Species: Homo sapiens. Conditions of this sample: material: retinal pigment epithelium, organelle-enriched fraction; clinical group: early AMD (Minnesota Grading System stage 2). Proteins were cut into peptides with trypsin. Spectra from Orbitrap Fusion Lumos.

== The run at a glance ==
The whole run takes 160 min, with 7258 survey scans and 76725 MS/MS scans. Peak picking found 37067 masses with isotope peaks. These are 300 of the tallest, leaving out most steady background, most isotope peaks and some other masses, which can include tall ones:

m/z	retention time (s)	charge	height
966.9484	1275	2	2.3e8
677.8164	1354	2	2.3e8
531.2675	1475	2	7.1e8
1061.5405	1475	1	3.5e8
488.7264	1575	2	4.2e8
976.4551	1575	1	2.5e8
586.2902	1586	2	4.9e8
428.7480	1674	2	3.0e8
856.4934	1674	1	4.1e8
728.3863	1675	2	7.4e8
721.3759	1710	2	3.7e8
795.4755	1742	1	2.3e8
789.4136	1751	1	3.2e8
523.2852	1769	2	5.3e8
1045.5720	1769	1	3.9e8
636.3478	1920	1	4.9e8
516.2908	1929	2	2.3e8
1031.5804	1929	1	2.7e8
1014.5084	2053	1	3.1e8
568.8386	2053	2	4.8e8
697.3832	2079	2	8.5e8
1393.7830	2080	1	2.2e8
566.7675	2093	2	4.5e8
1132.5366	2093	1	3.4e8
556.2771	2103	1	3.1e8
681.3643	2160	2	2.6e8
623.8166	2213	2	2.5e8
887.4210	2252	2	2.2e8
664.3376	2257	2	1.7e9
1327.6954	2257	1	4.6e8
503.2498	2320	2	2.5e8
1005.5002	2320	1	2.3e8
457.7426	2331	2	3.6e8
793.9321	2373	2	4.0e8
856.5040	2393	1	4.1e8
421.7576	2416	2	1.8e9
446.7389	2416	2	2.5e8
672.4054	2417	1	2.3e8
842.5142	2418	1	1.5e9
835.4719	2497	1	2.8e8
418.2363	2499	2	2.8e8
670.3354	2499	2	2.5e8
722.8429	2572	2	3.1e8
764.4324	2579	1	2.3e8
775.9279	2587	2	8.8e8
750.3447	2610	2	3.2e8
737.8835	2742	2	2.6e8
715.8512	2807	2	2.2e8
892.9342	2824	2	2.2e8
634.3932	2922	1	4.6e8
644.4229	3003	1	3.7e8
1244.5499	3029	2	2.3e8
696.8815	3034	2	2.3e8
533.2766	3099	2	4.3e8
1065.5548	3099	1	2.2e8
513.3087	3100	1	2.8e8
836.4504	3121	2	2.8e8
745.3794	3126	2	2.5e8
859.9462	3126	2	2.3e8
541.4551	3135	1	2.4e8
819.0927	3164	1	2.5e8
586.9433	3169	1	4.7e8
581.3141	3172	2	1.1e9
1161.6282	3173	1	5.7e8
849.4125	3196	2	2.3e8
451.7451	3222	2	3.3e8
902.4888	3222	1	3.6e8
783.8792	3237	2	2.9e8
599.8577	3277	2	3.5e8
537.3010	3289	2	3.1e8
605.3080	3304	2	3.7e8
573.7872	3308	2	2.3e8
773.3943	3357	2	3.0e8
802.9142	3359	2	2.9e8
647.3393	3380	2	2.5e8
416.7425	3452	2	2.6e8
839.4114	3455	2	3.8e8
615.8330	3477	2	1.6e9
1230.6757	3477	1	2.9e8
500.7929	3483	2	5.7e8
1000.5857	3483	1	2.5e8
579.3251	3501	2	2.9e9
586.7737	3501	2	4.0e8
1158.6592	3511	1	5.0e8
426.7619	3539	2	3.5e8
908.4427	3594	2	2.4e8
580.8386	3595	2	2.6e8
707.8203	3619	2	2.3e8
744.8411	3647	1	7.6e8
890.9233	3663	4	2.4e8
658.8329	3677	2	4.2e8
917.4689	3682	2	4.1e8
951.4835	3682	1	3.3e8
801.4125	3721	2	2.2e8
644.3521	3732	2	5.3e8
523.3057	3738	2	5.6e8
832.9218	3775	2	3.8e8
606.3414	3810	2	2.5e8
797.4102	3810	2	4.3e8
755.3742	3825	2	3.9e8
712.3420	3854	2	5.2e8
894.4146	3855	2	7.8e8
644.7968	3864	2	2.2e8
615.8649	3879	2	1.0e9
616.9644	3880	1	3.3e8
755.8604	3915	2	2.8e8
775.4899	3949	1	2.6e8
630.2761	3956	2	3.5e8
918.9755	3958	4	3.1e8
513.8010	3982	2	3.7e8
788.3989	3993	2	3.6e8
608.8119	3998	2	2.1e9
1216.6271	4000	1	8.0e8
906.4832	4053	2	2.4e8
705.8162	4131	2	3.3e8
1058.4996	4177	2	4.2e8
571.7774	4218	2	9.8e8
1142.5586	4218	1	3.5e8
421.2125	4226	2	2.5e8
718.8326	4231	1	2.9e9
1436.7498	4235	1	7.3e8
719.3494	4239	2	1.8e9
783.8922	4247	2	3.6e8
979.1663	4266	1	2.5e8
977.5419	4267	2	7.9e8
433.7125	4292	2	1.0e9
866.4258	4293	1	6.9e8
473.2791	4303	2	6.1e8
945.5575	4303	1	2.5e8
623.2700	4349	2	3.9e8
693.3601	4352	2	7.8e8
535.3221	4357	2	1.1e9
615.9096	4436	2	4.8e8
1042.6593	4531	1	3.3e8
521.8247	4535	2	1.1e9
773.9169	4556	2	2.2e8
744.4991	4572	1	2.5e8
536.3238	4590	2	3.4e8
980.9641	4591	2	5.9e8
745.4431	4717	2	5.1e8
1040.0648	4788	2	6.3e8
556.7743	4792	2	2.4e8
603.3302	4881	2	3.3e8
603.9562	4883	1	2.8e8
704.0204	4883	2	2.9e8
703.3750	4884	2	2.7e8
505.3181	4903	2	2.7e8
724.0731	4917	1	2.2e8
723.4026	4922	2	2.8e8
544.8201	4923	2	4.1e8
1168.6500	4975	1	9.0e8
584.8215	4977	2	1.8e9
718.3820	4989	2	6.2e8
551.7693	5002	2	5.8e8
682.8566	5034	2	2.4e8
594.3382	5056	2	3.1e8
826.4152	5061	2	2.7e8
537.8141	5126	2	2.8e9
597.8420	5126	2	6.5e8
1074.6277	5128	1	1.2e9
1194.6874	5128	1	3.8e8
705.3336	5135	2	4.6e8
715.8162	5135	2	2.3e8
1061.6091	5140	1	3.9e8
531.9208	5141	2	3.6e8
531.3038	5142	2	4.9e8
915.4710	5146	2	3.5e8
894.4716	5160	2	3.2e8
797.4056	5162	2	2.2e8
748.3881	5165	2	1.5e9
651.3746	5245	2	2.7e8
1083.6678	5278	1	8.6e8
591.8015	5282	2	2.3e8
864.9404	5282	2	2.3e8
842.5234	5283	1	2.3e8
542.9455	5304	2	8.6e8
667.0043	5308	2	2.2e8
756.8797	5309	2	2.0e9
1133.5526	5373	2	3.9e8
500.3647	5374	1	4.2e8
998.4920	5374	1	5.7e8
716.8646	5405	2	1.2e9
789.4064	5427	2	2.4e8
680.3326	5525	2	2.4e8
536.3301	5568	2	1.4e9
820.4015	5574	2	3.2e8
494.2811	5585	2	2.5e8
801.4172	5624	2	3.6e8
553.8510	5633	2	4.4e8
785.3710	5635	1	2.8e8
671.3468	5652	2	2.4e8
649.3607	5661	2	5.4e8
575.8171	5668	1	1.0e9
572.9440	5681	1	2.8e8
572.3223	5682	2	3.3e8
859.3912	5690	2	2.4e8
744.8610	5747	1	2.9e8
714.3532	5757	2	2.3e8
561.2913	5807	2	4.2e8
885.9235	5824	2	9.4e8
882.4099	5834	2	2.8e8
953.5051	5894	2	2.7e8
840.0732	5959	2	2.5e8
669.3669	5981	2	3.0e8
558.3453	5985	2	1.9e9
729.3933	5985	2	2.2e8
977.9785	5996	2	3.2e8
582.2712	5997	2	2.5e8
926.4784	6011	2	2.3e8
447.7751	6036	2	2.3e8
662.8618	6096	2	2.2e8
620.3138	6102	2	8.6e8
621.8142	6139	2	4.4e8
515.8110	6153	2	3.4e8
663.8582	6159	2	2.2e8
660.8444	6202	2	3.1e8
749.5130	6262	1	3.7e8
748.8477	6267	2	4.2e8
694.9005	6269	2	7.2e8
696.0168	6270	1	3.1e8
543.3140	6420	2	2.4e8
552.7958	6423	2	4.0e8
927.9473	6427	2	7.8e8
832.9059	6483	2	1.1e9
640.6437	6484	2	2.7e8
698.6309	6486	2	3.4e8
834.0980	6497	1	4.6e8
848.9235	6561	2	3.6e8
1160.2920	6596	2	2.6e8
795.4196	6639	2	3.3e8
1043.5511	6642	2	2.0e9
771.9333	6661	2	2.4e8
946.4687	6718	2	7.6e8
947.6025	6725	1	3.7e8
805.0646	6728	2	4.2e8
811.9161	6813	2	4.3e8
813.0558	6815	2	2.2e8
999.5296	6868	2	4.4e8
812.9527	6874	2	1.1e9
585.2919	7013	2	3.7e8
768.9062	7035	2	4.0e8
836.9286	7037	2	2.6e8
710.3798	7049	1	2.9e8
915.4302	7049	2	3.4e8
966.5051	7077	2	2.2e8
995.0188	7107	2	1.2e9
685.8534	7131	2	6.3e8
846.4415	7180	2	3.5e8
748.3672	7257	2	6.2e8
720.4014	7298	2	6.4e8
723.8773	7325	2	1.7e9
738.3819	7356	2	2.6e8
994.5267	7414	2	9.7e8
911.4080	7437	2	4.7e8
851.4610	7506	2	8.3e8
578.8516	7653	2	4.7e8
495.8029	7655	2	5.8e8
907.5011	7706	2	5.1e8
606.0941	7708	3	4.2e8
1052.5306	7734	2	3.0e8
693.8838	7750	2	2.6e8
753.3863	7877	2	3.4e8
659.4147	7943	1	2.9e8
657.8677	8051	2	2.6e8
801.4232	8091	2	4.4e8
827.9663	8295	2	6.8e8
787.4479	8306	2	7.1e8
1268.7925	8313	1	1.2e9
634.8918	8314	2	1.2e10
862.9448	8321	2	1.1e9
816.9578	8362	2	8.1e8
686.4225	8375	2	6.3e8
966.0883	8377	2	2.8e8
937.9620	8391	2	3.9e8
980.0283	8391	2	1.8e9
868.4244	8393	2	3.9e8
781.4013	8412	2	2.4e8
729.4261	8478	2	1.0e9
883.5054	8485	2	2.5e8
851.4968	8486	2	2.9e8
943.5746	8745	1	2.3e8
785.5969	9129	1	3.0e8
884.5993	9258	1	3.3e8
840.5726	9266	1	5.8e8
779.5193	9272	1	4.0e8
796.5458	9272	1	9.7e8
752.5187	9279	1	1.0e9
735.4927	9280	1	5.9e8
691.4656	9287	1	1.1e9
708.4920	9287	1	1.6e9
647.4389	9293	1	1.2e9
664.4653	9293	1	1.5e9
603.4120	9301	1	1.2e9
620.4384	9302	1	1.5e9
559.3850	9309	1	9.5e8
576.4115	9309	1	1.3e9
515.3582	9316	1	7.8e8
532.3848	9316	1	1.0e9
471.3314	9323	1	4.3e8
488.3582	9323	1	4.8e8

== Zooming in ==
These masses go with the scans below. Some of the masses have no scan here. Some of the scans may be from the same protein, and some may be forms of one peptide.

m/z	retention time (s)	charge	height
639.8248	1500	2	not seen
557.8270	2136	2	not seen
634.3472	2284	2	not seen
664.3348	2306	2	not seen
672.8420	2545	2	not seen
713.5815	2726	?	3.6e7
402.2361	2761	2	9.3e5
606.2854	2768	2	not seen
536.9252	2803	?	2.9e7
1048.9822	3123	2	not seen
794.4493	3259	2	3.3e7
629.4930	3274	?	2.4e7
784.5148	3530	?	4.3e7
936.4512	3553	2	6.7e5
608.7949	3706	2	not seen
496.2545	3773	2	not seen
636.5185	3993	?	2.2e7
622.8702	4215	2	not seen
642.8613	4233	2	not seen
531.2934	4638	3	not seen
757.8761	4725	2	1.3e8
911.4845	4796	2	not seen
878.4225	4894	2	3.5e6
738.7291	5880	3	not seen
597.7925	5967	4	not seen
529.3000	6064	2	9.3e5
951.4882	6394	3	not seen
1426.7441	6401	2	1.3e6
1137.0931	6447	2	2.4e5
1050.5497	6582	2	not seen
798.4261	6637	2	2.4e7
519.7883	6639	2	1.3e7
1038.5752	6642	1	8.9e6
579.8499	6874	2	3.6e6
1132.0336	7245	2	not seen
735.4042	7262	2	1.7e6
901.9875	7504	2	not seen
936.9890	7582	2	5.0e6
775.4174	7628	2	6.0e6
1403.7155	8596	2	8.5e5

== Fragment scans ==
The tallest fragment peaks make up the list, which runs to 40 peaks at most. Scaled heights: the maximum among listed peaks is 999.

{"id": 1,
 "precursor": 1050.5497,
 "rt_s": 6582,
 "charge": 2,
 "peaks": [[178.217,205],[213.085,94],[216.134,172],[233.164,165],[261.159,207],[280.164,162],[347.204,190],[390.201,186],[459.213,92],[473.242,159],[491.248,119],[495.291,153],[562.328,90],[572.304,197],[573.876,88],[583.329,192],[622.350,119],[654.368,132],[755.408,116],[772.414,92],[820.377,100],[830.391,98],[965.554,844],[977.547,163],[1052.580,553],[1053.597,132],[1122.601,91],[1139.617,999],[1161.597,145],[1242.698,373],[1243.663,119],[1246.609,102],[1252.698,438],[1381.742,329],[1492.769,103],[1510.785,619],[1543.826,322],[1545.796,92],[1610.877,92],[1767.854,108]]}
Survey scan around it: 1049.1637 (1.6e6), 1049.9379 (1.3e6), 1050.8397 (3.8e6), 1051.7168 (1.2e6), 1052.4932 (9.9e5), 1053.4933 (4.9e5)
Explained peaks:
347.204	y3 +TGR[Methyl]
583.329	y5 +HV
654.368	y6 +A
755.408	y7 +T
965.554	y9 +PL
1052.580	y10 +S
1139.617	y11 +S
1252.698	y12 +L
1381.742	y13 +E
1510.785	y14 +E
261.159	b2 +LF
390.201	b3 +E
491.248	b4 +T
1122.601	y11-NH3
1492.769	y14-H2O
473.242	b4-H2O
572.304	b5-H2O
830.391	b7-H2O
233.164	a2
ID: LFETVEELSSPLTAHVTGR[Methyl]
Confidence: 85%
Alternative assignments: none of these, probability 15%
Source protein: Retinoid isomerohydrolase (RPE65, Q16518)

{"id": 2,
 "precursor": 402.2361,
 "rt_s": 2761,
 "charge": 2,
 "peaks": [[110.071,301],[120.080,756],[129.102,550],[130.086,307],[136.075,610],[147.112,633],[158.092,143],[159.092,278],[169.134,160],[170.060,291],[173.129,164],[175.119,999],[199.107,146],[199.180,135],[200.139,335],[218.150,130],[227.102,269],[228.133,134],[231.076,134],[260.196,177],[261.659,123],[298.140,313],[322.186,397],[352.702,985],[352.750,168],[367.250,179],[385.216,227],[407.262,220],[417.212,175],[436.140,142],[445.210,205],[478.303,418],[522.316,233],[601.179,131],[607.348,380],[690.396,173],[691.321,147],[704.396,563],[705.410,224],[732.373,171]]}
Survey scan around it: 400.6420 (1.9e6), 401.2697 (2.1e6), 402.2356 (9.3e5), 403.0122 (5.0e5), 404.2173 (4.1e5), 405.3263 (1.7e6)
Explained peaks:
147.112	y1 +K
260.196	y2 +L
407.262	y3 +F
478.303	y4 +A
607.348	y5 +E
704.396	y6 +P
352.702	y6++
129.102	y1-H2O
130.086	y1-NH3
169.134	a2
298.140	internal-PEA
445.210	internal-PEAF
120.080	immonium F
ID: VPEAFLK
Confidence: 99%
Source protein: NAD(P)H oxidoreductase RTN4IP1, mitochondrial (RTN4IP1, Q8WWV3)

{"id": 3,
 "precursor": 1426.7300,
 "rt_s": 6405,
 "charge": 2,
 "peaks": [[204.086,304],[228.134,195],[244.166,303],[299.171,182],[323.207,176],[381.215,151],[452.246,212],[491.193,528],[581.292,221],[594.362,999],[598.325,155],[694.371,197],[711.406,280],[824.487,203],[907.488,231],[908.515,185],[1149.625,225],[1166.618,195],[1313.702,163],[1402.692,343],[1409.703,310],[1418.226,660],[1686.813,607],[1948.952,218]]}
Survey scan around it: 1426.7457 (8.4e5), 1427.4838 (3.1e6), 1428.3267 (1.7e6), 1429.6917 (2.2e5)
Explained peaks:
244.166	y2 +PK
594.362	y6
907.488	y10
1402.692	y14
1686.813	y17 +GQV
228.134	b2 +QV
299.171	b3 +A
598.325	b6 +VAE
711.406	b7 +L
824.487	b8 +L
381.215	b4-NH3
452.246	b5-NH3
581.292	b6-NH3
694.371	b7-NH3
1149.625	b11-NH3
1418.226	parent-NH3++
ID: QVAVAELLENVGQVNEHDGGAQPGPVPK
Confidence: 90%
Source protein: Wolframin (WFS1, O76024)

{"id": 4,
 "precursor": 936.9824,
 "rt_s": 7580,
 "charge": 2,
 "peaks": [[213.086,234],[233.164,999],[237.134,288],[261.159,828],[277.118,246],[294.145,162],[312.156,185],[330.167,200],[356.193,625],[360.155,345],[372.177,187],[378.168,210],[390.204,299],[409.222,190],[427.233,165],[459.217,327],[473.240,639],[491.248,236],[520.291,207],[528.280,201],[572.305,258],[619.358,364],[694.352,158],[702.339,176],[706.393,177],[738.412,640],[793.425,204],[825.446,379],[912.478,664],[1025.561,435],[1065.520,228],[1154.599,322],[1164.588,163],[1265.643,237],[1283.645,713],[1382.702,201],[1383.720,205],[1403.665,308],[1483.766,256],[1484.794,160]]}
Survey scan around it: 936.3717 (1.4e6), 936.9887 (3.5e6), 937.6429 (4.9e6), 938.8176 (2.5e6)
Against scan 1, the neutral mass is about 227.13 Da lighter. Shared peaks include scan 1's b2, b3 and b4. Shifted by that mass: that scan's y5 to 356.193 (y3 here), y6 to 427.233 (y4 here), y7 to 528.280 (y5 here), y9 to 738.412 (y7 here), y10 to 825.446 (y8 here).
Explained peaks:
356.193	y3 +HVT
427.233	y4 +A
528.280	y5 +T
738.412	y7 +PL
825.446	y8 +S
912.478	y9 +S
1025.561	y10 +L
1154.599	y11 +E
1283.645	y12 +E
1382.702	y13 +V
1483.766	y14 +T
261.159	b2 +LF
390.204	b3 +E
491.248	b4 +T
409.222	y4-H2O
1265.643	y12-H2O
473.240	b4-H2O
572.305	b5-H2O
233.164	a2
237.134	internal-HV
277.118	internal-FE
312.156	internal-ETV-H2O
330.167	internal-ETV
360.155	internal-FET-H2O
372.177	internal-EEL
378.168	internal-FET
520.291	internal-PLTAH
619.358	internal-PLTAHV
ID: LFETVEELSSPLTAHVT
Confidence: 99%
Source protein: Retinoid isomerohydrolase (RPE65, Q16518)

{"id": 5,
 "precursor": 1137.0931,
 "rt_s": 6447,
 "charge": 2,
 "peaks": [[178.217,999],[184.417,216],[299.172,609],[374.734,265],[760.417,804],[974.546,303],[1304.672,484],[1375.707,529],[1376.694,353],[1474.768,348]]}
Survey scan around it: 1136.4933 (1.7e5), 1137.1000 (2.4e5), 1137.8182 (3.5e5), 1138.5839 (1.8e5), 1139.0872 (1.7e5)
Explained peaks:
760.417	y8
974.546	y10 +TL
1304.672	y14
1375.707	y15 +A
1474.768	y16 +V
299.172	b3 +AVQ
ID: AVQLMQQVASN[Deamidated]GATLPSALSASK
Confidence: 85%
Alternative assignments: none of these, probability 15%
Source protein: BAR/IMD domain-containing adapter protein 2 (BAIAP2, Q9UQB8)

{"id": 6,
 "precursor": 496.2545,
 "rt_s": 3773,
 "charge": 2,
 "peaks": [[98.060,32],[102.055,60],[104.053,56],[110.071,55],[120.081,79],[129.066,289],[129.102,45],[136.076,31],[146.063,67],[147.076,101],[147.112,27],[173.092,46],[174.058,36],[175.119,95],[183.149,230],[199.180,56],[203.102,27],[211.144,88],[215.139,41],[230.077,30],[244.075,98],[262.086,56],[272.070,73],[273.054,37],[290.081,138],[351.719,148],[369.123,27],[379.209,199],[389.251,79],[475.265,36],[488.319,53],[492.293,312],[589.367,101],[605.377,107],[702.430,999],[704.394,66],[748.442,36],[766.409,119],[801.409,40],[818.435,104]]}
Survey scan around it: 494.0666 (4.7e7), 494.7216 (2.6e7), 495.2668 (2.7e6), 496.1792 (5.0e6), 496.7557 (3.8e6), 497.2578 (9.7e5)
Explained peaks:
175.119	y1 +R
379.209	y3 +GF
492.293	y4 +I
605.377	y5 +I
702.430	y6 +P
351.719	y6++
290.081	b2 +EC[Carbamidomethyl]
475.265	y4-NH3
272.070	b2-H2O
369.123	b3-H2O
102.055	a1
262.086	a2
183.149	internal-PI-CO
211.144	internal-PI
120.081	immonium F
ID: EC[Carbamidomethyl]PIIGFR
Confidence: 99%
Source protein: Dystrophin (DMD, P11532)

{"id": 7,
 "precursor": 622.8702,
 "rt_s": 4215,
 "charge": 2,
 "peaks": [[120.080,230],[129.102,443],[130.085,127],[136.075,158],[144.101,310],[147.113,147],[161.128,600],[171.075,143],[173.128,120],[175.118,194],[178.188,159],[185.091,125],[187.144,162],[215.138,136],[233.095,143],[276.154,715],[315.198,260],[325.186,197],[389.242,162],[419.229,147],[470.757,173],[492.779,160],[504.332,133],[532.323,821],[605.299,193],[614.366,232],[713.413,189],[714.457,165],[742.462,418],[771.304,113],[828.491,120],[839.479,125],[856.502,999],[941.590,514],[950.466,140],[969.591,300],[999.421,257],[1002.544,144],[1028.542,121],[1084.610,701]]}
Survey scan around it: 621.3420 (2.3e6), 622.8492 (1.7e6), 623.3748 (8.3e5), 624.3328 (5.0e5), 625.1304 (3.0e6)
Explained peaks: none made
ID: no confident match

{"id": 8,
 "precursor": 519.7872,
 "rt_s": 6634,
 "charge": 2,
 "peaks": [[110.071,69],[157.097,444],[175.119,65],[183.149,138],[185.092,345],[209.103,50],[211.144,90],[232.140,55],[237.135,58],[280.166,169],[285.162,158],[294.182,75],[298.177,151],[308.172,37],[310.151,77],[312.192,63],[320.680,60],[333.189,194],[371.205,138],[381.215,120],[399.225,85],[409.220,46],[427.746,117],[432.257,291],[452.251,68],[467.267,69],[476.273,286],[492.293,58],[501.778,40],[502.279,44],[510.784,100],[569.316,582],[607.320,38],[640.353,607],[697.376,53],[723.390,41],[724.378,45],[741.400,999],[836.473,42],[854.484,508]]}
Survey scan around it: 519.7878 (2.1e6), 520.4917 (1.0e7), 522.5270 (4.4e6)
Explained peaks:
175.119	y1 +R
232.140	y2 +G
333.189	y3 +T
432.257	y4 +V
569.316	y5 +H
285.162	y5++
640.353	y6 +A
320.680	y6++
741.400	y7 +T
371.205	y7++
854.484	y8 +L
427.746	y8++
476.273	y9++ +P
185.092	b2 +SP
298.177	b3 +L
399.225	b4 +T
607.320	b6 +AH
723.390	y7-H2O
724.378	y7-NH3
836.473	y8-H2O
467.267	y9-H2O++
280.166	b3-H2O
381.215	b4-H2O
452.251	b5-H2O
157.097	a2
510.784	parent-H2O++
183.149	internal-PL-CO
209.103	internal-AH
211.144	internal-PL
237.135	internal-HV
294.182	internal-PLT-H2O
308.172	internal-AHV
310.151	internal-TAH
312.192	internal-PLT
409.220	internal-TAHV
110.071	immonium H
ID: SPLTAHVTGR
Confidence: 99%
Source protein: Retinoid isomerohydrolase (RPE65, Q16518)

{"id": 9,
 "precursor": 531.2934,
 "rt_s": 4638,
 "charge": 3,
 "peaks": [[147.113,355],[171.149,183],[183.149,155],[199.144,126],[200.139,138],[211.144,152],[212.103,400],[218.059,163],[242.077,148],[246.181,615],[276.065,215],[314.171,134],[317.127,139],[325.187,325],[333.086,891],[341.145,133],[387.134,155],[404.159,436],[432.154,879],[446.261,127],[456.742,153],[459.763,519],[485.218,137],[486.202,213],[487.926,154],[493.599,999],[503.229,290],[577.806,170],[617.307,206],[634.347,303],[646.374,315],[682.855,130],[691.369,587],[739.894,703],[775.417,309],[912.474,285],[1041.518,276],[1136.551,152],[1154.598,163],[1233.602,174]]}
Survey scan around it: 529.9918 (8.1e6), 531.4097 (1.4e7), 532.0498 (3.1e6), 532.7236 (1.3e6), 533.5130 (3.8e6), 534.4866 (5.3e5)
Explained peaks:
147.113	y1 +K
246.181	y2 +V
446.261	y4 +AE
646.374	y6 +SL
775.417	y7 +E
912.474	y8 +H
456.742	y8++
1041.518	y9 +E
1154.598	y10 +L
577.806	y10++
634.347	y11++ +L
691.369	y12++ +N
739.894	y13++ +P
493.599	y13+++
211.144	b2 +LP
325.187	b3 +N
682.855	y12-NH3++
183.149	a2
212.103	internal-PN
314.171	internal-LAE
ID: LPNLLEHESLAEVK
Confidence: 99%
Source protein: Secreted frizzled-related protein 5 (SFRP5, Q5T4F7)

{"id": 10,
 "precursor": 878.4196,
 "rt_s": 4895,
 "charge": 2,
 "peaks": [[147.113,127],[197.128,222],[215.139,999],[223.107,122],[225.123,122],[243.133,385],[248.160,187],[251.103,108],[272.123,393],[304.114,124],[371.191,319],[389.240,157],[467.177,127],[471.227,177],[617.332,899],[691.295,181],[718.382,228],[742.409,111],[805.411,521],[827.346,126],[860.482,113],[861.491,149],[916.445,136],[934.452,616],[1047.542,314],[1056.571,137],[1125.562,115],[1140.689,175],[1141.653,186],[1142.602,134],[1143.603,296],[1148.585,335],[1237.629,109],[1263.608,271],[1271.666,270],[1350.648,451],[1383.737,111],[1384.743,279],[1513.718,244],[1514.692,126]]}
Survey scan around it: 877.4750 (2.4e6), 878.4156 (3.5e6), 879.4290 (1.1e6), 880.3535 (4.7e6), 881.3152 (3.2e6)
Explained peaks:
147.113	y1 +K
389.240	y3 +LE
617.332	y5 +PM
718.382	y6 +T
805.411	y7 +S
934.452	y8 +E
1047.542	y9 +L
1148.585	y10 +T
1263.608	y11 +D
1350.648	y12 +S
1513.718	y13 +Y
243.133	b2 +EI
916.445	y8-H2O
225.123	b2-H2O
691.295	b6-H2O
215.139	a2
223.107	internal-YS-CO
251.103	internal-YS
304.114	internal-SDT
467.177	internal-YSDT
471.227	internal-PMLE
ID: EIYSDTLESTPMLEK
Confidence: 99%
Source protein: Inositol polyphosphate-5-phosphatase A (INPP5A, Q14642)

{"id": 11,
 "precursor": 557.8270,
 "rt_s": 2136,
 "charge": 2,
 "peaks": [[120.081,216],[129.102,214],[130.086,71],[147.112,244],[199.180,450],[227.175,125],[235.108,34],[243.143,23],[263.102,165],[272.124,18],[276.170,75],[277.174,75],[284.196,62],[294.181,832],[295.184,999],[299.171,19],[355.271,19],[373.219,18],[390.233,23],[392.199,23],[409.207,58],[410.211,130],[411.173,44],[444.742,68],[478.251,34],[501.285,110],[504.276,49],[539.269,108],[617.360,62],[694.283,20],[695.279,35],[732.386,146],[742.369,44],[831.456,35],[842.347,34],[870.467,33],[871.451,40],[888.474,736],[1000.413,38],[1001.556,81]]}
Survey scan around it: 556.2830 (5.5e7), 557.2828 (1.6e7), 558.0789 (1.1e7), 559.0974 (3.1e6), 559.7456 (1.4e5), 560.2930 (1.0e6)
Explained peaks:
147.112	y1 +K
390.233	y3 +KD
504.276	y4 +N
617.360	y5 +I
732.386	y6 +D
831.456	y7 +V
888.474	y8 +G
444.742	y8++
1001.556	y9 +I
501.285	y9++
227.175	b2 +II
284.196	b3 +G
129.102	y1-H2O
130.086	y1-NH3
870.467	y8-H2O
871.451	y8-NH3
199.180	a2
243.143	internal-NK
272.124	internal-GVD
ID: IIGVDINKDK
Confidence: 99%
Source protein: Alcohol dehydrogenase class-3 (ADH5, P11766)

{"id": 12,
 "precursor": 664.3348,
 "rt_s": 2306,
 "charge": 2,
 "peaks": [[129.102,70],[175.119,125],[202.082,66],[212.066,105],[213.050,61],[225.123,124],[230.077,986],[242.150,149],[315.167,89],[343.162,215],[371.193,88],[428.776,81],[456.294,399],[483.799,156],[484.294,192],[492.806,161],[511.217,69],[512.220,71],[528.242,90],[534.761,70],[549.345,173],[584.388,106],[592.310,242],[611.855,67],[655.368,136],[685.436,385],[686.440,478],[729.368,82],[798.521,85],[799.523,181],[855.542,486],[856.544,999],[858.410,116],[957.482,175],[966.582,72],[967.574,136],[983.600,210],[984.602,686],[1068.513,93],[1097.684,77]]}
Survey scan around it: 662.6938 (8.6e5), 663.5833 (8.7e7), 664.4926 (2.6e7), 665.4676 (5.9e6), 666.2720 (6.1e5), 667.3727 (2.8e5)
Explained peaks:
592.310	y6
729.368	y7 +H
858.410	y8 +E
957.482	y9 +V
371.193	b3 +[Acetyl]-SIQ
129.102	y1-H2O
1068.513	y10-NH3
534.761	y10-NH3++
225.123	b2-H2O
ID: [Acetyl]-SIQVEHPAGGYK
Confidence: 90%
Source protein: Retinoid isomerohydrolase (RPE65, Q16518)

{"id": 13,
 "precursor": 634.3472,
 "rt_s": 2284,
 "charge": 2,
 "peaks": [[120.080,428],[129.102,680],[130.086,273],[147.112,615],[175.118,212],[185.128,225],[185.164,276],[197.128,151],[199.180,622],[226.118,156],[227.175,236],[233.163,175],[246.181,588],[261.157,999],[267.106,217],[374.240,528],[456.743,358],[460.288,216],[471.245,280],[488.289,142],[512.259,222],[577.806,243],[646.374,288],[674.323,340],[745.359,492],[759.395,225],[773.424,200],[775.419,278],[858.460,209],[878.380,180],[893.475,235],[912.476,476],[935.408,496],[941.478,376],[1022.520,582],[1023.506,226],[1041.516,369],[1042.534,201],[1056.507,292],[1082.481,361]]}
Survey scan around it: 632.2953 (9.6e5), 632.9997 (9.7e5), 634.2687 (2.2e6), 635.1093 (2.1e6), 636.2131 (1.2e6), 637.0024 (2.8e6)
Relative to scan 9, the neutral mass is about 324.18 Da lighter. Recurring here: scan 9's y1, y2, y6, y7, y8, y8++, y9 and y10++.
Explained peaks:
147.112	y1 +K
246.181	y2 +V
646.374	y6
775.419	y7 +E
912.476	y8 +H
456.743	y8++
1041.516	y9 +E
577.806	y10++ +L
227.175	b2 +LL
893.475	b8
1022.520	b9 +E
129.102	y1-H2O
130.086	y1-NH3
1023.506	y9-H2O
512.259	y9-H2O++
199.180	a2
185.128	internal-LA
267.106	internal-EH
ID: LLEHESLAEVK
Confidence: 99%
Source protein: Secreted frizzled-related protein 5 (SFRP5, Q5T4F7)

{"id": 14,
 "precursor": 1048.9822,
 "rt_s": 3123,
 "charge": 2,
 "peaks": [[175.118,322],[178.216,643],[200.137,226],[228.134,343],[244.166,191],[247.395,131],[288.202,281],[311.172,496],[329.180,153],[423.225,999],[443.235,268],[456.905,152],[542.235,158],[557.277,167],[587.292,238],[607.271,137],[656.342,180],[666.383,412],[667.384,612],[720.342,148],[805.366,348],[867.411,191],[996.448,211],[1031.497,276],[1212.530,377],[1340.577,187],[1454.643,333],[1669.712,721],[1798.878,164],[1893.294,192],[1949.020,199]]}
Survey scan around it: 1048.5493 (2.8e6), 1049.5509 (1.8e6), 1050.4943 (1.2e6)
Explained peaks:
175.118	y1 +R
443.235	y4 +GPN
557.277	y5 +N
720.342	y6 +Y
867.411	y7 +F
996.448	y8 +E
1212.530	y10 +SE
1340.577	y11 +Q
1669.712	y14 +SQN
228.134	b2 +NL
329.180	b3 +T
311.172	b3-H2O
200.137	a2
ID: NLTVSQNQSEEFYNGPNR
Confidence: 99%
Source protein: Monocarboxylate transporter 5 (SLC16A4, O15374)

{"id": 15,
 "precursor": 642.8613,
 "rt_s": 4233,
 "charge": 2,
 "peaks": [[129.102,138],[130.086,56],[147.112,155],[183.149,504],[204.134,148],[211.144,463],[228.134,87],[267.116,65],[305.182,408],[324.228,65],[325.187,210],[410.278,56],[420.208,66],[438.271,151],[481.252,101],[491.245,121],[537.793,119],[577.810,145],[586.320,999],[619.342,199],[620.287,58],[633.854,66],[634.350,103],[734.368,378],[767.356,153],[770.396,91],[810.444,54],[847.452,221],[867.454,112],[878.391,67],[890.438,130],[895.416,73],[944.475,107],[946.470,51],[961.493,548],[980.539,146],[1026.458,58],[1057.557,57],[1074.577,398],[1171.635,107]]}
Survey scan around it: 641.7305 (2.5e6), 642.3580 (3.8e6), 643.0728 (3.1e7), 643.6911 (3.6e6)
Explained peaks:
147.112	y1 +K
204.134	y2 +G
305.182	y3 +T
420.208	y4 +D
491.245	y5 +A
619.342	y6 +K
734.368	y7 +D
847.452	y8 +I
961.493	y9 +N
481.252	y9++
1074.577	y10 +L
537.793	y10++
1171.635	y11 +P
586.320	y11++
211.144	b2 +LP
324.228	b3 +L
438.271	b4 +N
980.539	b9
129.102	y1-H2O
130.086	y1-NH3
944.475	y9-NH3
1057.557	y10-NH3
577.810	y11-NH3++
183.149	a2
410.278	a4
633.854	parent-H2O++
634.350	parent-NH3++
228.134	internal-LN
325.187	internal-PLN
ID: LPLNIDKADTGK
Confidence: 99%
Source protein: Retinoid isomerohydrolase (RPE65, Q16518)

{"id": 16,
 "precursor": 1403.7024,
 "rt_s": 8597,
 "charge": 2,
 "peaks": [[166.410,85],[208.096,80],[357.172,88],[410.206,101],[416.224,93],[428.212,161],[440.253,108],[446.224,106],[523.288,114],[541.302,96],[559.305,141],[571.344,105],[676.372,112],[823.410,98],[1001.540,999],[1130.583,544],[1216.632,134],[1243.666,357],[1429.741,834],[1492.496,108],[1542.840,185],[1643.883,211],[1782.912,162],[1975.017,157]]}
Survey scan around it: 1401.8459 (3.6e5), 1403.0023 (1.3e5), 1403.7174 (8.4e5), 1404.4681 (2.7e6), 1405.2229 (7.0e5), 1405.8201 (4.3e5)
Explained peaks:
416.224	y4
676.372	y6 +LF
1001.540	y9 +PEV
1130.583	y10 +E
1243.666	y11 +L
1429.741	y12 +W
1542.840	y13 +I
1643.883	y14 +T
1975.017	y17 +SDE
1216.632	y21++
446.224	b5
559.305	b6 +I
357.172	b4-H2O
428.212	b5-H2O
541.302	b6-H2O
ID: TTATAILC[Carbamidomethyl]SDETIWLEPEVLFSGPR
Confidence: 99%
Source protein: Retinoid isomerohydrolase (RPE65, Q16518)

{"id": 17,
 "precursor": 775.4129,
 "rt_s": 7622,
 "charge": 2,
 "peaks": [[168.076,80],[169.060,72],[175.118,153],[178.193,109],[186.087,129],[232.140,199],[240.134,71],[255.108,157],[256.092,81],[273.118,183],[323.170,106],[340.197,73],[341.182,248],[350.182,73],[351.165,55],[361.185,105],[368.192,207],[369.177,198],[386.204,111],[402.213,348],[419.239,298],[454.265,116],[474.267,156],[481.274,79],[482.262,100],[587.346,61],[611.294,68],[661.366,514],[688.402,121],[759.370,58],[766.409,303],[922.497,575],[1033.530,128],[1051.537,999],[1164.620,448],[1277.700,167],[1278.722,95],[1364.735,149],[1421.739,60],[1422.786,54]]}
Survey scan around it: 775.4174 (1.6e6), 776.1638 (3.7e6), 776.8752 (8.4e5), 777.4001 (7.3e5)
Explained peaks:
175.118	y1 +R
232.140	y2 +G
361.185	y3 +E
474.267	y4 +L
587.346	y5 +I
688.402	y6 +T
922.497	y8 +FS
1051.537	y9 +E
1164.620	y10 +I
1277.700	y11 +L
1364.735	y12 +S
186.087	b2 +QG
273.118	b3 +S
386.204	b4 +L
1033.530	y9-H2O
168.076	b2-H2O
169.060	b2-NH3
255.108	b3-H2O
256.092	b3-NH3
368.192	b4-H2O
369.177	b4-NH3
481.274	b5-H2O
482.262	b5-NH3
611.294	b6-NH3
766.409	parent-H2O++
ID: QGSLIEFSTILEGR
Confidence: 99%
Source protein: Wolframin (WFS1, O76024)

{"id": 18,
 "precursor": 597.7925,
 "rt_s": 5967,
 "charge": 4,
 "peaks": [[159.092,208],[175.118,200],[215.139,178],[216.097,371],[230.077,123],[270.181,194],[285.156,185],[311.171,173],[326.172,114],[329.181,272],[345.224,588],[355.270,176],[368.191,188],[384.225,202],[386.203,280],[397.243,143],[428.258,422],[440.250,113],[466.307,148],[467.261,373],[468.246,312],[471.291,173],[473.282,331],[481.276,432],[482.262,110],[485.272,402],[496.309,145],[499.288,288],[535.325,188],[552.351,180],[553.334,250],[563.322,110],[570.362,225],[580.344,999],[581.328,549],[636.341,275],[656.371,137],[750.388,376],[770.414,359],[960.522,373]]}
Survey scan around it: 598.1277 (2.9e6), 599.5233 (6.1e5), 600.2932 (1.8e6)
Explained peaks:
175.118	y1 +R
345.224	y3 +GL
473.282	y4 +Q
636.341	y5 +Y
750.388	y6 +N
960.522	y8 +PI
230.077	b2 +DN
159.092	immonium W
ID: DNEFTSKPWHWPINYQGLR
Confidence: 90%
Source protein: Protein O-mannosyl-transferase 2 (POMT2, Q9UKY4)

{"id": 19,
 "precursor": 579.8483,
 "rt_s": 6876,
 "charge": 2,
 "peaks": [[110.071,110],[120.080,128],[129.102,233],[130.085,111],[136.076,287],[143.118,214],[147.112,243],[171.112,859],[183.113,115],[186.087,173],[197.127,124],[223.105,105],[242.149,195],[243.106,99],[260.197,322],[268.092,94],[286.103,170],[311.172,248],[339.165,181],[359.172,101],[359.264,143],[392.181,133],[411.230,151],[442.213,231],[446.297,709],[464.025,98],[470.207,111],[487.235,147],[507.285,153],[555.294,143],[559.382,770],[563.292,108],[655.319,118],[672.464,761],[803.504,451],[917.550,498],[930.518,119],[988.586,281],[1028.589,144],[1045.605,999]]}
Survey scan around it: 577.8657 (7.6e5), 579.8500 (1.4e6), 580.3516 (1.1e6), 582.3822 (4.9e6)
Explained peaks:
147.112	y1 +K
260.197	y2 +L
359.264	y3 +V
446.297	y4 +S
559.382	y5 +I
672.464	y6 +L
803.504	y7 +M
917.550	y8 +N
988.586	y9 +A
1045.605	y10 +G
171.112	b2 +LG
242.149	b3 +A
487.235	b5 +NM
129.102	y1-H2O
130.085	y1-NH3
339.165	b4-NH3
470.207	b5-NH3
143.118	a2
186.087	internal-AN
243.106	internal-GAN
359.172	internal-NML
ID: LGANMLISVLK
Confidence: 99%
Source protein: Methionyl-tRNA formyltransferase, mitochondrial (MTFMT, Q96DP5)

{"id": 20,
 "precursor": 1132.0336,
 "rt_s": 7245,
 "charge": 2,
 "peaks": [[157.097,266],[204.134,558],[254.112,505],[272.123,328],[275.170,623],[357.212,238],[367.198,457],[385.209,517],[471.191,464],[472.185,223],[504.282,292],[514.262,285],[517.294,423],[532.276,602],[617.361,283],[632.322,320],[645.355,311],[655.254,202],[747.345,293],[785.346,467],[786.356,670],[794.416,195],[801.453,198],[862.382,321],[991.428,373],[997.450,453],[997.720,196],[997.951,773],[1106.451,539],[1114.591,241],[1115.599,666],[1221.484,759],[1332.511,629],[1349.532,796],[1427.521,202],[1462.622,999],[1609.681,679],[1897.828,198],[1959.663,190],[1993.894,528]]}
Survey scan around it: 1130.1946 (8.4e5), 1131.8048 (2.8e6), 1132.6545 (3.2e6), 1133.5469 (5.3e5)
Explained peaks:
204.134	y2 +GK
275.170	y3 +A
517.294	y5 +EL
632.322	y6 +D
747.345	y7 +D
862.382	y8 +D
991.428	y9 +E
1106.451	y10 +D
1221.484	y11 +D
1349.532	y12 +Q
1462.622	y13 +L
1609.681	y14 +F
1993.894	y18
997.450	y18++
157.097	b2 +GV
801.453	b8
1332.511	y12-NH3
254.112	internal-PSS-H2O
272.123	internal-PSS
385.209	internal-IPSS
532.276	internal-PSSLF
997.951	y18++ isotope
ID: GVIPSSLFLQDDEDDDELAGK
Confidence: 99%
Source protein: Wolframin (WFS1, O76024)

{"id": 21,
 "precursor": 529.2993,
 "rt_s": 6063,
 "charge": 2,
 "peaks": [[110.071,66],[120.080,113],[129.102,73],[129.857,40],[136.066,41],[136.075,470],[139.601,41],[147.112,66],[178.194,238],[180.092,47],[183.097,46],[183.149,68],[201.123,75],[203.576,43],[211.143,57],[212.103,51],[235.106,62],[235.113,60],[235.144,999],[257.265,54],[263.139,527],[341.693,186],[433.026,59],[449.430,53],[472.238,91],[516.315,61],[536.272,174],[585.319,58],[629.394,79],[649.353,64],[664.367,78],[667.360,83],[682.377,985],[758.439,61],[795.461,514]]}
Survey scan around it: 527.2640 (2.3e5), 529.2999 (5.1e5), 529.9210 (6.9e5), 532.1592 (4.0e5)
Explained peaks:
147.112	y1 +K
472.238	y4 +N[Ammonia-loss]ID
585.319	y5 +L
682.377	y6 +P
341.693	y6++
795.461	y7 +L
263.139	b2 +YV
129.102	y1-H2O
664.367	y6-H2O
235.144	a2
183.149	internal-LP-CO
211.143	internal-LP
536.272	internal-PLN[Ammonia-loss]ID
136.075	immonium Y
ID: YVLPLN[Ammonia-loss]IDK
Confidence: 70%
Alternative assignments: none of these, probability 30%
Source protein: Retinoid isomerohydrolase (RPE65, Q16518), if the peptide is right

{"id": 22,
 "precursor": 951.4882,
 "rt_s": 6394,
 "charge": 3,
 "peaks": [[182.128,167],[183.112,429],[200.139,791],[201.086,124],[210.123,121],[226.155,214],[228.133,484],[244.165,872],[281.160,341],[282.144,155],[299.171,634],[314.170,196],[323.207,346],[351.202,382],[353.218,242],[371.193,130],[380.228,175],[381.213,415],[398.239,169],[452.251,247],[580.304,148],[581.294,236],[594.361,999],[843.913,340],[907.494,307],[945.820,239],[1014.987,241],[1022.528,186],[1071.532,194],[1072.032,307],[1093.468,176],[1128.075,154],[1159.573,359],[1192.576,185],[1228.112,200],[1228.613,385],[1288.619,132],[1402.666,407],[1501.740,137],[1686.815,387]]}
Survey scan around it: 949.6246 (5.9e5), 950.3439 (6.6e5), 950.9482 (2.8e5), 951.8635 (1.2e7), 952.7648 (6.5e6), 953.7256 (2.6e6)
Same neutral mass as scan 3, at another charge and at about the same time. Shared peaks include scan 3's b2, b3, y2, y6, y10, y14 and y17.
Explained peaks:
244.165	y2 +PK
594.361	y6
907.494	y10
1022.528	y11 +D
1159.573	y12 +H
1288.619	y13 +E
1402.666	y14 +N
1501.740	y15 +V
1686.815	y17 +GQ
843.913	y17++
1014.987	y20++ +ENV
1071.532	y21++ +L
1128.075	y22++ +L
1192.576	y23++ +E
1228.112	y24++ +A
228.133	b2 +QV
299.171	b3 +A
398.239	b4 +V
226.155	y2-H2O
210.123	b2-H2O
281.160	b3-H2O
282.144	b3-NH3
380.228	b4-H2O
381.213	b4-NH3
452.251	b5-NH3
581.294	b6-NH3
200.139	a2
945.820	parent-NH3+++
201.086	internal-AE
314.170	internal-AEL
351.202	internal-PGPV
371.193	internal-AVAE
1072.032	y21++ isotope
1228.613	y24++ isotope
ID: QVAVAELLENVGQVNEHDGGAQPGPVPK
Confidence: 99%
Source protein: Wolframin (WFS1, O76024)

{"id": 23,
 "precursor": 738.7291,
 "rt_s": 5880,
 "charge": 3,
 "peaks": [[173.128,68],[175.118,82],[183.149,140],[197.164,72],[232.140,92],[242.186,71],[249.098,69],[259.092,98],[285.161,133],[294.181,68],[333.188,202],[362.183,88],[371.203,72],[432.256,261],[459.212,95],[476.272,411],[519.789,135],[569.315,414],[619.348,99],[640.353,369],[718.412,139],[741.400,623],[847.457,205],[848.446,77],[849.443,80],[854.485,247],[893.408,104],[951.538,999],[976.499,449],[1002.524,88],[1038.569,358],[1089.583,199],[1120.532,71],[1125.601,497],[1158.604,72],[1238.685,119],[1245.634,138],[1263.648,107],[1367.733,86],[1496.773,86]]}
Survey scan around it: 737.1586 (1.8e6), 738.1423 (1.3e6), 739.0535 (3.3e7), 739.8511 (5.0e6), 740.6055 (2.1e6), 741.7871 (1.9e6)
Against scan 8, this peptide measures about 1175.61 Da heavier. The peaks in common include that scan's y4, y5, y5++, y6, y7, y7++, y8 and y9++.
Explained peaks:
175.118	y1 +R
232.140	y2 +G
333.188	y3 +T
432.256	y4 +V
569.315	y5 +H
285.161	y5++
640.353	y6 +A
741.400	y7 +T
371.203	y7++
854.485	y8 +L
951.538	y9 +P
476.272	y9++
1038.569	y10 +S
519.789	y10++
1125.601	y11 +S
1238.685	y12 +L
1367.733	y13 +E
1496.773	y14 +E
242.186	b2 +KL
619.348	b5 +FET
718.412	b6 +V
847.457	b7 +E
976.499	b8 +E
1089.583	b9 +L
1263.648	b11 +SS
1158.604	b10-H2O
1245.634	b11-H2O
259.092	internal-EE
459.212	internal-ETVE
ID: KLFETVEELSSPLTAHVTGR
Confidence: 99%
Source protein: Retinoid isomerohydrolase (RPE65, Q16518)

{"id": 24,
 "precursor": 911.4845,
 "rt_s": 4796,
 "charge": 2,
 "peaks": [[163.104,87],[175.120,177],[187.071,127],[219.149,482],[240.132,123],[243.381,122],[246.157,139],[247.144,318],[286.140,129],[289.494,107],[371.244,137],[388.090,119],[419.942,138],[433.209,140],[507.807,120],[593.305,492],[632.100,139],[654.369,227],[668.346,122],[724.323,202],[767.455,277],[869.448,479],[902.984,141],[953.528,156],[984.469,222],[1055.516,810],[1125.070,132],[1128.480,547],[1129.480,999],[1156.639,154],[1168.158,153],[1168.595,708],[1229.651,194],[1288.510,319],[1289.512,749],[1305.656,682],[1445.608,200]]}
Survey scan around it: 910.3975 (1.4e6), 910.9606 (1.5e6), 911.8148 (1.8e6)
Explained peaks:
175.120	y1 +R
246.157	y2 +A
593.305	y5 +PSY
869.448	y7 +YL
984.469	y8 +D
1055.516	y9 +A
1168.595	y10 +I
1305.656	y11 +H
654.369	b5
767.455	b6 +I
953.528	b8 +AD
1229.651	b10 +YL
371.244	b3-H2O
902.984	parent-NH3++
187.071	internal-AD
ID: KLFQHIADYLPSYAR
Confidence: 99%
Source protein: Long-chain fatty acid transport protein 2 (SLC27A2, O14975)

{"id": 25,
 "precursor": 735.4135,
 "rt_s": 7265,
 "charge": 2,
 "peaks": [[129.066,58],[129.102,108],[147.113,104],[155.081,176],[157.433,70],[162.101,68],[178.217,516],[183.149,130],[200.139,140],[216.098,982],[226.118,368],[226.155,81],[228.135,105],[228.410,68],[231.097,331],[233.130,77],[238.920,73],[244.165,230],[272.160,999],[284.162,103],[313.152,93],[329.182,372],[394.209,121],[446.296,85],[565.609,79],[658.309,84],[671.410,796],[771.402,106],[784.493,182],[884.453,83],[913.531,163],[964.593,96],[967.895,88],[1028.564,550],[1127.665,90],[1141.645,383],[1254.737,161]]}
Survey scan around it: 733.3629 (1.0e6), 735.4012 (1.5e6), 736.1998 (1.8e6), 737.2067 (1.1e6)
Explained peaks:
147.113	y1 +K
446.296	y4 +SVL
671.410	y6 +PQ
784.493	y7 +L
913.531	y8 +E
1028.564	y9 +D
1141.645	y10 +L
1254.737	y11 +L
216.098	b2 +TN
329.182	b3 +L
129.102	y1-H2O
200.139	internal-NL-CO
226.118	internal-PQ
228.135	internal-NL
313.152	internal-PQS
ID: TNLLDELPQSVLK
Confidence: 99%
Source protein: Serine/threonine-protein kinase VRK2 (VRK2, Q86Y07)

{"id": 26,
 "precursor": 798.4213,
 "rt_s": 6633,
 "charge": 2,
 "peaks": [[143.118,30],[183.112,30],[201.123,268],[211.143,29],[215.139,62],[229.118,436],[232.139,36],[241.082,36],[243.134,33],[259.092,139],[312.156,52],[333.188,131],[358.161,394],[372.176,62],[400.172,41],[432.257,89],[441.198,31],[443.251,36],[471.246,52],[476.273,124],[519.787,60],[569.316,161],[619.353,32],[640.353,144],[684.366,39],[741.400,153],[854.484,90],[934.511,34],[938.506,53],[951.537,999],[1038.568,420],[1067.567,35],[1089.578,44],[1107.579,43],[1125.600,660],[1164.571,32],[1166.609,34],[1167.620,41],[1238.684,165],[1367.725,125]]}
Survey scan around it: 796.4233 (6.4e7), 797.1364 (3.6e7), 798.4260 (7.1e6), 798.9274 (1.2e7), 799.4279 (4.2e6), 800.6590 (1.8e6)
Relative to scan 8, the neutral mass is about 557.27 Da heavier. Recurring here: scan 8's y2, y3, y4, y5, y6, y7, y8 and y9++.
Explained peaks:
232.139	y2 +GR
333.188	y3 +T
432.257	y4 +V
569.316	y5 +H
640.353	y6 +A
741.400	y7 +T
854.484	y8 +L
951.537	y9 +P
476.273	y9++
1038.568	y10 +S
519.787	y10++
1125.600	y11 +S
1238.684	y12 +L
1367.725	y13 +E
684.366	y13++
229.118	b2 +VE
358.161	b3 +E
471.246	b4 +L
934.511	y9-NH3
201.123	a2
443.251	a4
211.143	internal-PL
215.139	internal-LT
241.082	internal-EE-H2O
243.134	internal-EL
259.092	internal-EE
372.176	internal-EEL
619.353	internal-PLTAHV
ID: VEELSSPLTAHVTGR
Confidence: 99%
Source protein: Retinoid isomerohydrolase (RPE65, Q16518)

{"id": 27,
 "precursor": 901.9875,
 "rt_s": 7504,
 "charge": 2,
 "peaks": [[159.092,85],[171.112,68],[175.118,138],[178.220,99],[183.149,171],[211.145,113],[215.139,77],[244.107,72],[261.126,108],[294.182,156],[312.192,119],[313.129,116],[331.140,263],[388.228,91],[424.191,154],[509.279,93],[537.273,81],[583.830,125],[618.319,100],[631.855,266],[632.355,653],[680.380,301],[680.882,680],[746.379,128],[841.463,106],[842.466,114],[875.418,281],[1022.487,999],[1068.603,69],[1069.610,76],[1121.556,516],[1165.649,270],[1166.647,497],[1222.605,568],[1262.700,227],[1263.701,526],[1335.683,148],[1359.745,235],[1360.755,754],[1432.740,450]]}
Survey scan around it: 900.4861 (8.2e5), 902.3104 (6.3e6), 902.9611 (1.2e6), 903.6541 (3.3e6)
Explained peaks:
175.118	y1 +R
841.463	y8
1068.603	y11 +GGL
1165.649	y12 +P
1262.700	y13 +P
631.855	y13++
1359.745	y14 +P
680.380	y14++
244.107	b2 +WG
331.140	b3 +S
313.129	b3-H2O
159.092	immonium W
842.466	y8 isotope
1069.610	y11 isotope
ID: WGSLPPPGGLGGPWVAVR
Confidence: 90%
Source protein: Probable N-acetyltransferase 14 (NAT14, Q8WUY8)
Likely co-fragmented peptide: GISDPLTVFEQTEAAAR, charge 2, m/z 902.96; its peaks: b2 171.112, y4 388.228, y6 618.319, y7 746.379, y8 875.418, y9 1022.487, y10 1121.556, y11 1222.605, y12 1335.683, y13 1432.740

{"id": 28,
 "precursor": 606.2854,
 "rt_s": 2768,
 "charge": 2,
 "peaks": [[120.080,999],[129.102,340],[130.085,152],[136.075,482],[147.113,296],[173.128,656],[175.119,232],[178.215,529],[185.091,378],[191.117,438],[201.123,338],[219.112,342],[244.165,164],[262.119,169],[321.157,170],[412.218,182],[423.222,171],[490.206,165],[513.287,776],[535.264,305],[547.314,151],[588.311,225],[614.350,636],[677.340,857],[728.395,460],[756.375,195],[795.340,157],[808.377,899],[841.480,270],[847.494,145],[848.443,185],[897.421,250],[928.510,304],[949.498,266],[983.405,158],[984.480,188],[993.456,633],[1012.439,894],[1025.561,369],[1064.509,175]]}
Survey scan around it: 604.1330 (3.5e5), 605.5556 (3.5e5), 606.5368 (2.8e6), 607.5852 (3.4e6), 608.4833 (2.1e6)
Explained peaks:
175.119	y1 +R
535.264	y4 +LC[Carbamidomethyl]S
677.340	y6 +AA
808.377	y7 +M
993.456	y9 +GQ
219.112	b2 +FA
191.117	a2
120.080	immonium F
ID: FAGQMAALC[Carbamidomethyl]SR
Confidence: 99%
Source protein: Sphingomyelin phosphodiesterase 4 (SMPD4, Q9NXE4)

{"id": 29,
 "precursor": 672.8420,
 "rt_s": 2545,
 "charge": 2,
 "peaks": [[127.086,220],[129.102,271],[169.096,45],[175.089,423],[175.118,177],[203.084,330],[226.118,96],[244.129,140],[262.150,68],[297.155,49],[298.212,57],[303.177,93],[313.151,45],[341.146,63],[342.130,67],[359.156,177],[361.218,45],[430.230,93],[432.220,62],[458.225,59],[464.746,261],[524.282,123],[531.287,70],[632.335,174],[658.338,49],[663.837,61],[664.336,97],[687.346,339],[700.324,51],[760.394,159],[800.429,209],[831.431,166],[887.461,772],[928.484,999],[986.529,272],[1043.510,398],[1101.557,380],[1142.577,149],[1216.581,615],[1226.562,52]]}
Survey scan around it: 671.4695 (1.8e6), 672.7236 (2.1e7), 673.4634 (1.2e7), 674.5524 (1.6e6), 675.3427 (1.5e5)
Explained peaks:
175.118	y1 +R
262.150	y2 +S
361.218	y3 +V
524.282	y4 +Y
687.346	y5 +Y
800.429	y6 +I
887.461	y7 +S
986.529	y8 +V
1101.557	y9 +D
1216.581	y10 +D
244.129	b2 +KD
359.156	b3 +D
458.225	b4 +V
658.338	b6 +SI
226.118	b2-H2O
341.146	b3-H2O
342.130	b3-NH3
430.230	a4
663.837	parent-H2O++
664.336	parent-NH3++
ID: KDDVSIYYVSR
Confidence: 99%
Source protein: Long-chain fatty acid transport protein 2 (SLC27A2, O14975)
Likely co-fragmented peptide: AMVDPAQTVEQR, charge 2, m/z 672.83; its peaks: b2 203.084, y2 303.177, y3 432.220, y4 531.287, y5 632.335, y6 760.394, y7 831.431, y8 928.484, y9 1043.510, y10 1142.577

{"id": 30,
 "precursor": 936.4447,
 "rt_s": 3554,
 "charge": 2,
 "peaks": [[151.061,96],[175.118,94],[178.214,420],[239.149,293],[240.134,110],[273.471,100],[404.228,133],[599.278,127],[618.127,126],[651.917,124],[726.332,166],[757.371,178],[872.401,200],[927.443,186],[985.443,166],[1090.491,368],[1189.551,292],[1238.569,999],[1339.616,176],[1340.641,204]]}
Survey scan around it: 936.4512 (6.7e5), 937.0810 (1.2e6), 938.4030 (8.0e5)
Explained peaks:
726.332	y6
985.443	y8 +MQ
1238.569	y11 +PGV
1339.616	y12 +T
872.401	y15++ +KFE
404.228	b3 +QKF
239.149	b2-H2O
240.134	b2-NH3
927.443	parent-H2O++
ID: QKFETPGVMQFSSEEK
Confidence: 90%
Source protein: 2-oxoglutarate dehydrogenase-like, mitochondrial (OGDHL, Q9ULD0)

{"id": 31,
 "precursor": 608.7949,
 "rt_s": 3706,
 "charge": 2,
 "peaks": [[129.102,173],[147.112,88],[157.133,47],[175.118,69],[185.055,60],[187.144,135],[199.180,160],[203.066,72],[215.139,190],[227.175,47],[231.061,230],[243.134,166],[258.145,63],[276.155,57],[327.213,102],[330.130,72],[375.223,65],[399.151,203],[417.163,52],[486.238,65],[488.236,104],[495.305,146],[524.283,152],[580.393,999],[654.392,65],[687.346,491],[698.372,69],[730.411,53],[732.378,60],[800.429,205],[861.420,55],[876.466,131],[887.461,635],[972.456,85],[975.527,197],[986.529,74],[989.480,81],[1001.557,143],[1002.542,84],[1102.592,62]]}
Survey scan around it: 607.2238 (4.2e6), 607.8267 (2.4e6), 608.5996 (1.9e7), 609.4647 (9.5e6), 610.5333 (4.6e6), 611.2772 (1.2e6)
Relative to scan 29, the neutral mass is about 128.09 Da lighter. Recurring here: that scan's y1, y4, y5, y6, y7 and y8. Moved by the same mass: scan 29's b3 to 231.061 (b2 here), b4 to 330.130 (b3 here).
Explained peaks:
175.118	y1 +R
524.283	y4 +YVS
687.346	y5 +Y
800.429	y6 +I
887.461	y7 +S
986.529	y8 +V
231.061	b2 +DD
330.130	b3 +V
417.163	b4 +S
399.151	b4-H2O
203.066	a2
ID: DDVSIYYVSR
Confidence: 99%
Source protein: Long-chain fatty acid transport protein 2 (SLC27A2, O14975)

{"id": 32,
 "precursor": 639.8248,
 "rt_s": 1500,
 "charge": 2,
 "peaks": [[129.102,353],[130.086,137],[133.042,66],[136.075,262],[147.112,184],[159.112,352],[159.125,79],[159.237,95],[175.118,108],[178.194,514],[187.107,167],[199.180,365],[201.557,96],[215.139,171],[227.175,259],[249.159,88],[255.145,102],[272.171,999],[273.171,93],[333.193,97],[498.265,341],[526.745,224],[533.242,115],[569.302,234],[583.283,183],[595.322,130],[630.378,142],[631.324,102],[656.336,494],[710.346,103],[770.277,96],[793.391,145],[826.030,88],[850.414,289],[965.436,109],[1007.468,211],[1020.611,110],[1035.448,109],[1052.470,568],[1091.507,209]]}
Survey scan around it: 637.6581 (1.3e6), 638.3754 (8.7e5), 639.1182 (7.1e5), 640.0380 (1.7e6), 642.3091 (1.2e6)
Explained peaks:
175.118	y1 +R
272.171	y2 +P
498.265	y4 +PE
569.302	y5 +A
656.336	y6 +S
793.391	y7 +H
850.414	y8 +G
965.436	y9 +N[Deamidated]
1052.470	y10 +S
526.745	y10++
583.283	y11++ +L
227.175	b2 +LL
710.346	b7
1007.468	b10 +APE
255.145	y2-NH3
1035.448	y10-NH3
199.180	a2
ID: LLSN[Deamidated]GHSAPEPR
Confidence: 99%
Source protein: Taperin (TPRN, Q4KMQ1)

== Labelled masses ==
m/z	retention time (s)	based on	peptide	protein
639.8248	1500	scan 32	LLSN[Deamidated]GHSAPEPR	TPRN
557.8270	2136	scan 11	IIGVDINKDK	ADH5
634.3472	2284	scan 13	LLEHESLAEVK	SFRP5
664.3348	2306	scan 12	[Acetyl]-SIQVEHPAGGYK	RPE65
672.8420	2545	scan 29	KDDVSIYYVSR	SLC27A2
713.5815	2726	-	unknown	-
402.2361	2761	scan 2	VPEAFLK	RTN4IP1
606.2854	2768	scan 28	FAGQMAALC[Carbamidomethyl]SR	SMPD4
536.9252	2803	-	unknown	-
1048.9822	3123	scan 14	NLTVSQNQSEEFYNGPNR	SLC16A4
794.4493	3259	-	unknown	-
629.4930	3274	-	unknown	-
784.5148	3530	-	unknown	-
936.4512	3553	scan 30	QKFETPGVMQFSSEEK	OGDHL
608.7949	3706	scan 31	DDVSIYYVSR	SLC27A2
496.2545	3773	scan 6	EC[Carbamidomethyl]PIIGFR	DMD
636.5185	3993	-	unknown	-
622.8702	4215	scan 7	unknown	-
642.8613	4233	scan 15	LPLNIDKADTGK	RPE65
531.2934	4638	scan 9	LPNLLEHESLAEVK	SFRP5
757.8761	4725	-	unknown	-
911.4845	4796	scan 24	KLFQHIADYLPSYAR	SLC27A2
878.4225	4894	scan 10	EIYSDTLESTPMLEK	INPP5A
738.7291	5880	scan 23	KLFETVEELSSPLTAHVTGR	RPE65
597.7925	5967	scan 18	DNEFTSKPWHWPINYQGLR	POMT2
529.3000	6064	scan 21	YVLPLN[Ammonia-loss]IDK (uncertain)	RPE65, if the peptide is right
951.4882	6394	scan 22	QVAVAELLENVGQVNEHDGGAQPGPVPK	WFS1
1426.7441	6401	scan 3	QVAVAELLENVGQVNEHDGGAQPGPVPK	WFS1
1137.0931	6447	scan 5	AVQLMQQVASN[Deamidated]GATLPSALSASK	BAIAP2
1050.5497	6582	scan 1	LFETVEELSSPLTAHVTGR[Methyl]	RPE65
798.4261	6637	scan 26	VEELSSPLTAHVTGR	RPE65
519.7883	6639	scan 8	SPLTAHVTGR	RPE65
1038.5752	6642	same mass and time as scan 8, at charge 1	SPLTAHVTGR	RPE65
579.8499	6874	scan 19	LGANMLISVLK	MTFMT
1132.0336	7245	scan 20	GVIPSSLFLQDDEDDDELAGK	WFS1
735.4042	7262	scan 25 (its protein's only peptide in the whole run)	TNLLDELPQSVLK	VRK2 (rests on one peptide)
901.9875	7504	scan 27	WGSLPPPGGLGGPWVAVR	NAT14
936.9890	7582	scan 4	LFETVEELSSPLTAHVT	RPE65
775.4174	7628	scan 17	QGSLIEFSTILEGR	WFS1
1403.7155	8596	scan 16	TTATAILC[Carbamidomethyl]SDETIWLEPEVLFSGPR	RPE65

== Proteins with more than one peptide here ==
- Scans 1, 4, 8, 12, 15, 16, 23 and 26: 8 peptides of Retinoid isomerohydrolase (RPE65, Q16518). These scans cover residues 2-33, 370-381 and 389-413 of its 533 residues. Scan 21 may belong here too.
- Scans 3, 17, 20 and 22: 3 peptides of Wolframin (WFS1, O76024). These scans cover residues 194-221, 257-277 and 819-832 of its 890 residues.
- Scans 9 and 13: 2 peptides of Secreted frizzled-related protein 5 (SFRP5, Q5T4F7). These scans cover residues 73-86 of its 317 residues.
- Scans 24, 29 and 31: 3 peptides of Long-chain fatty acid transport protein 2 (SLC27A2, O14975). These scans cover residues 174-184 and 541-555 of its 620 residues.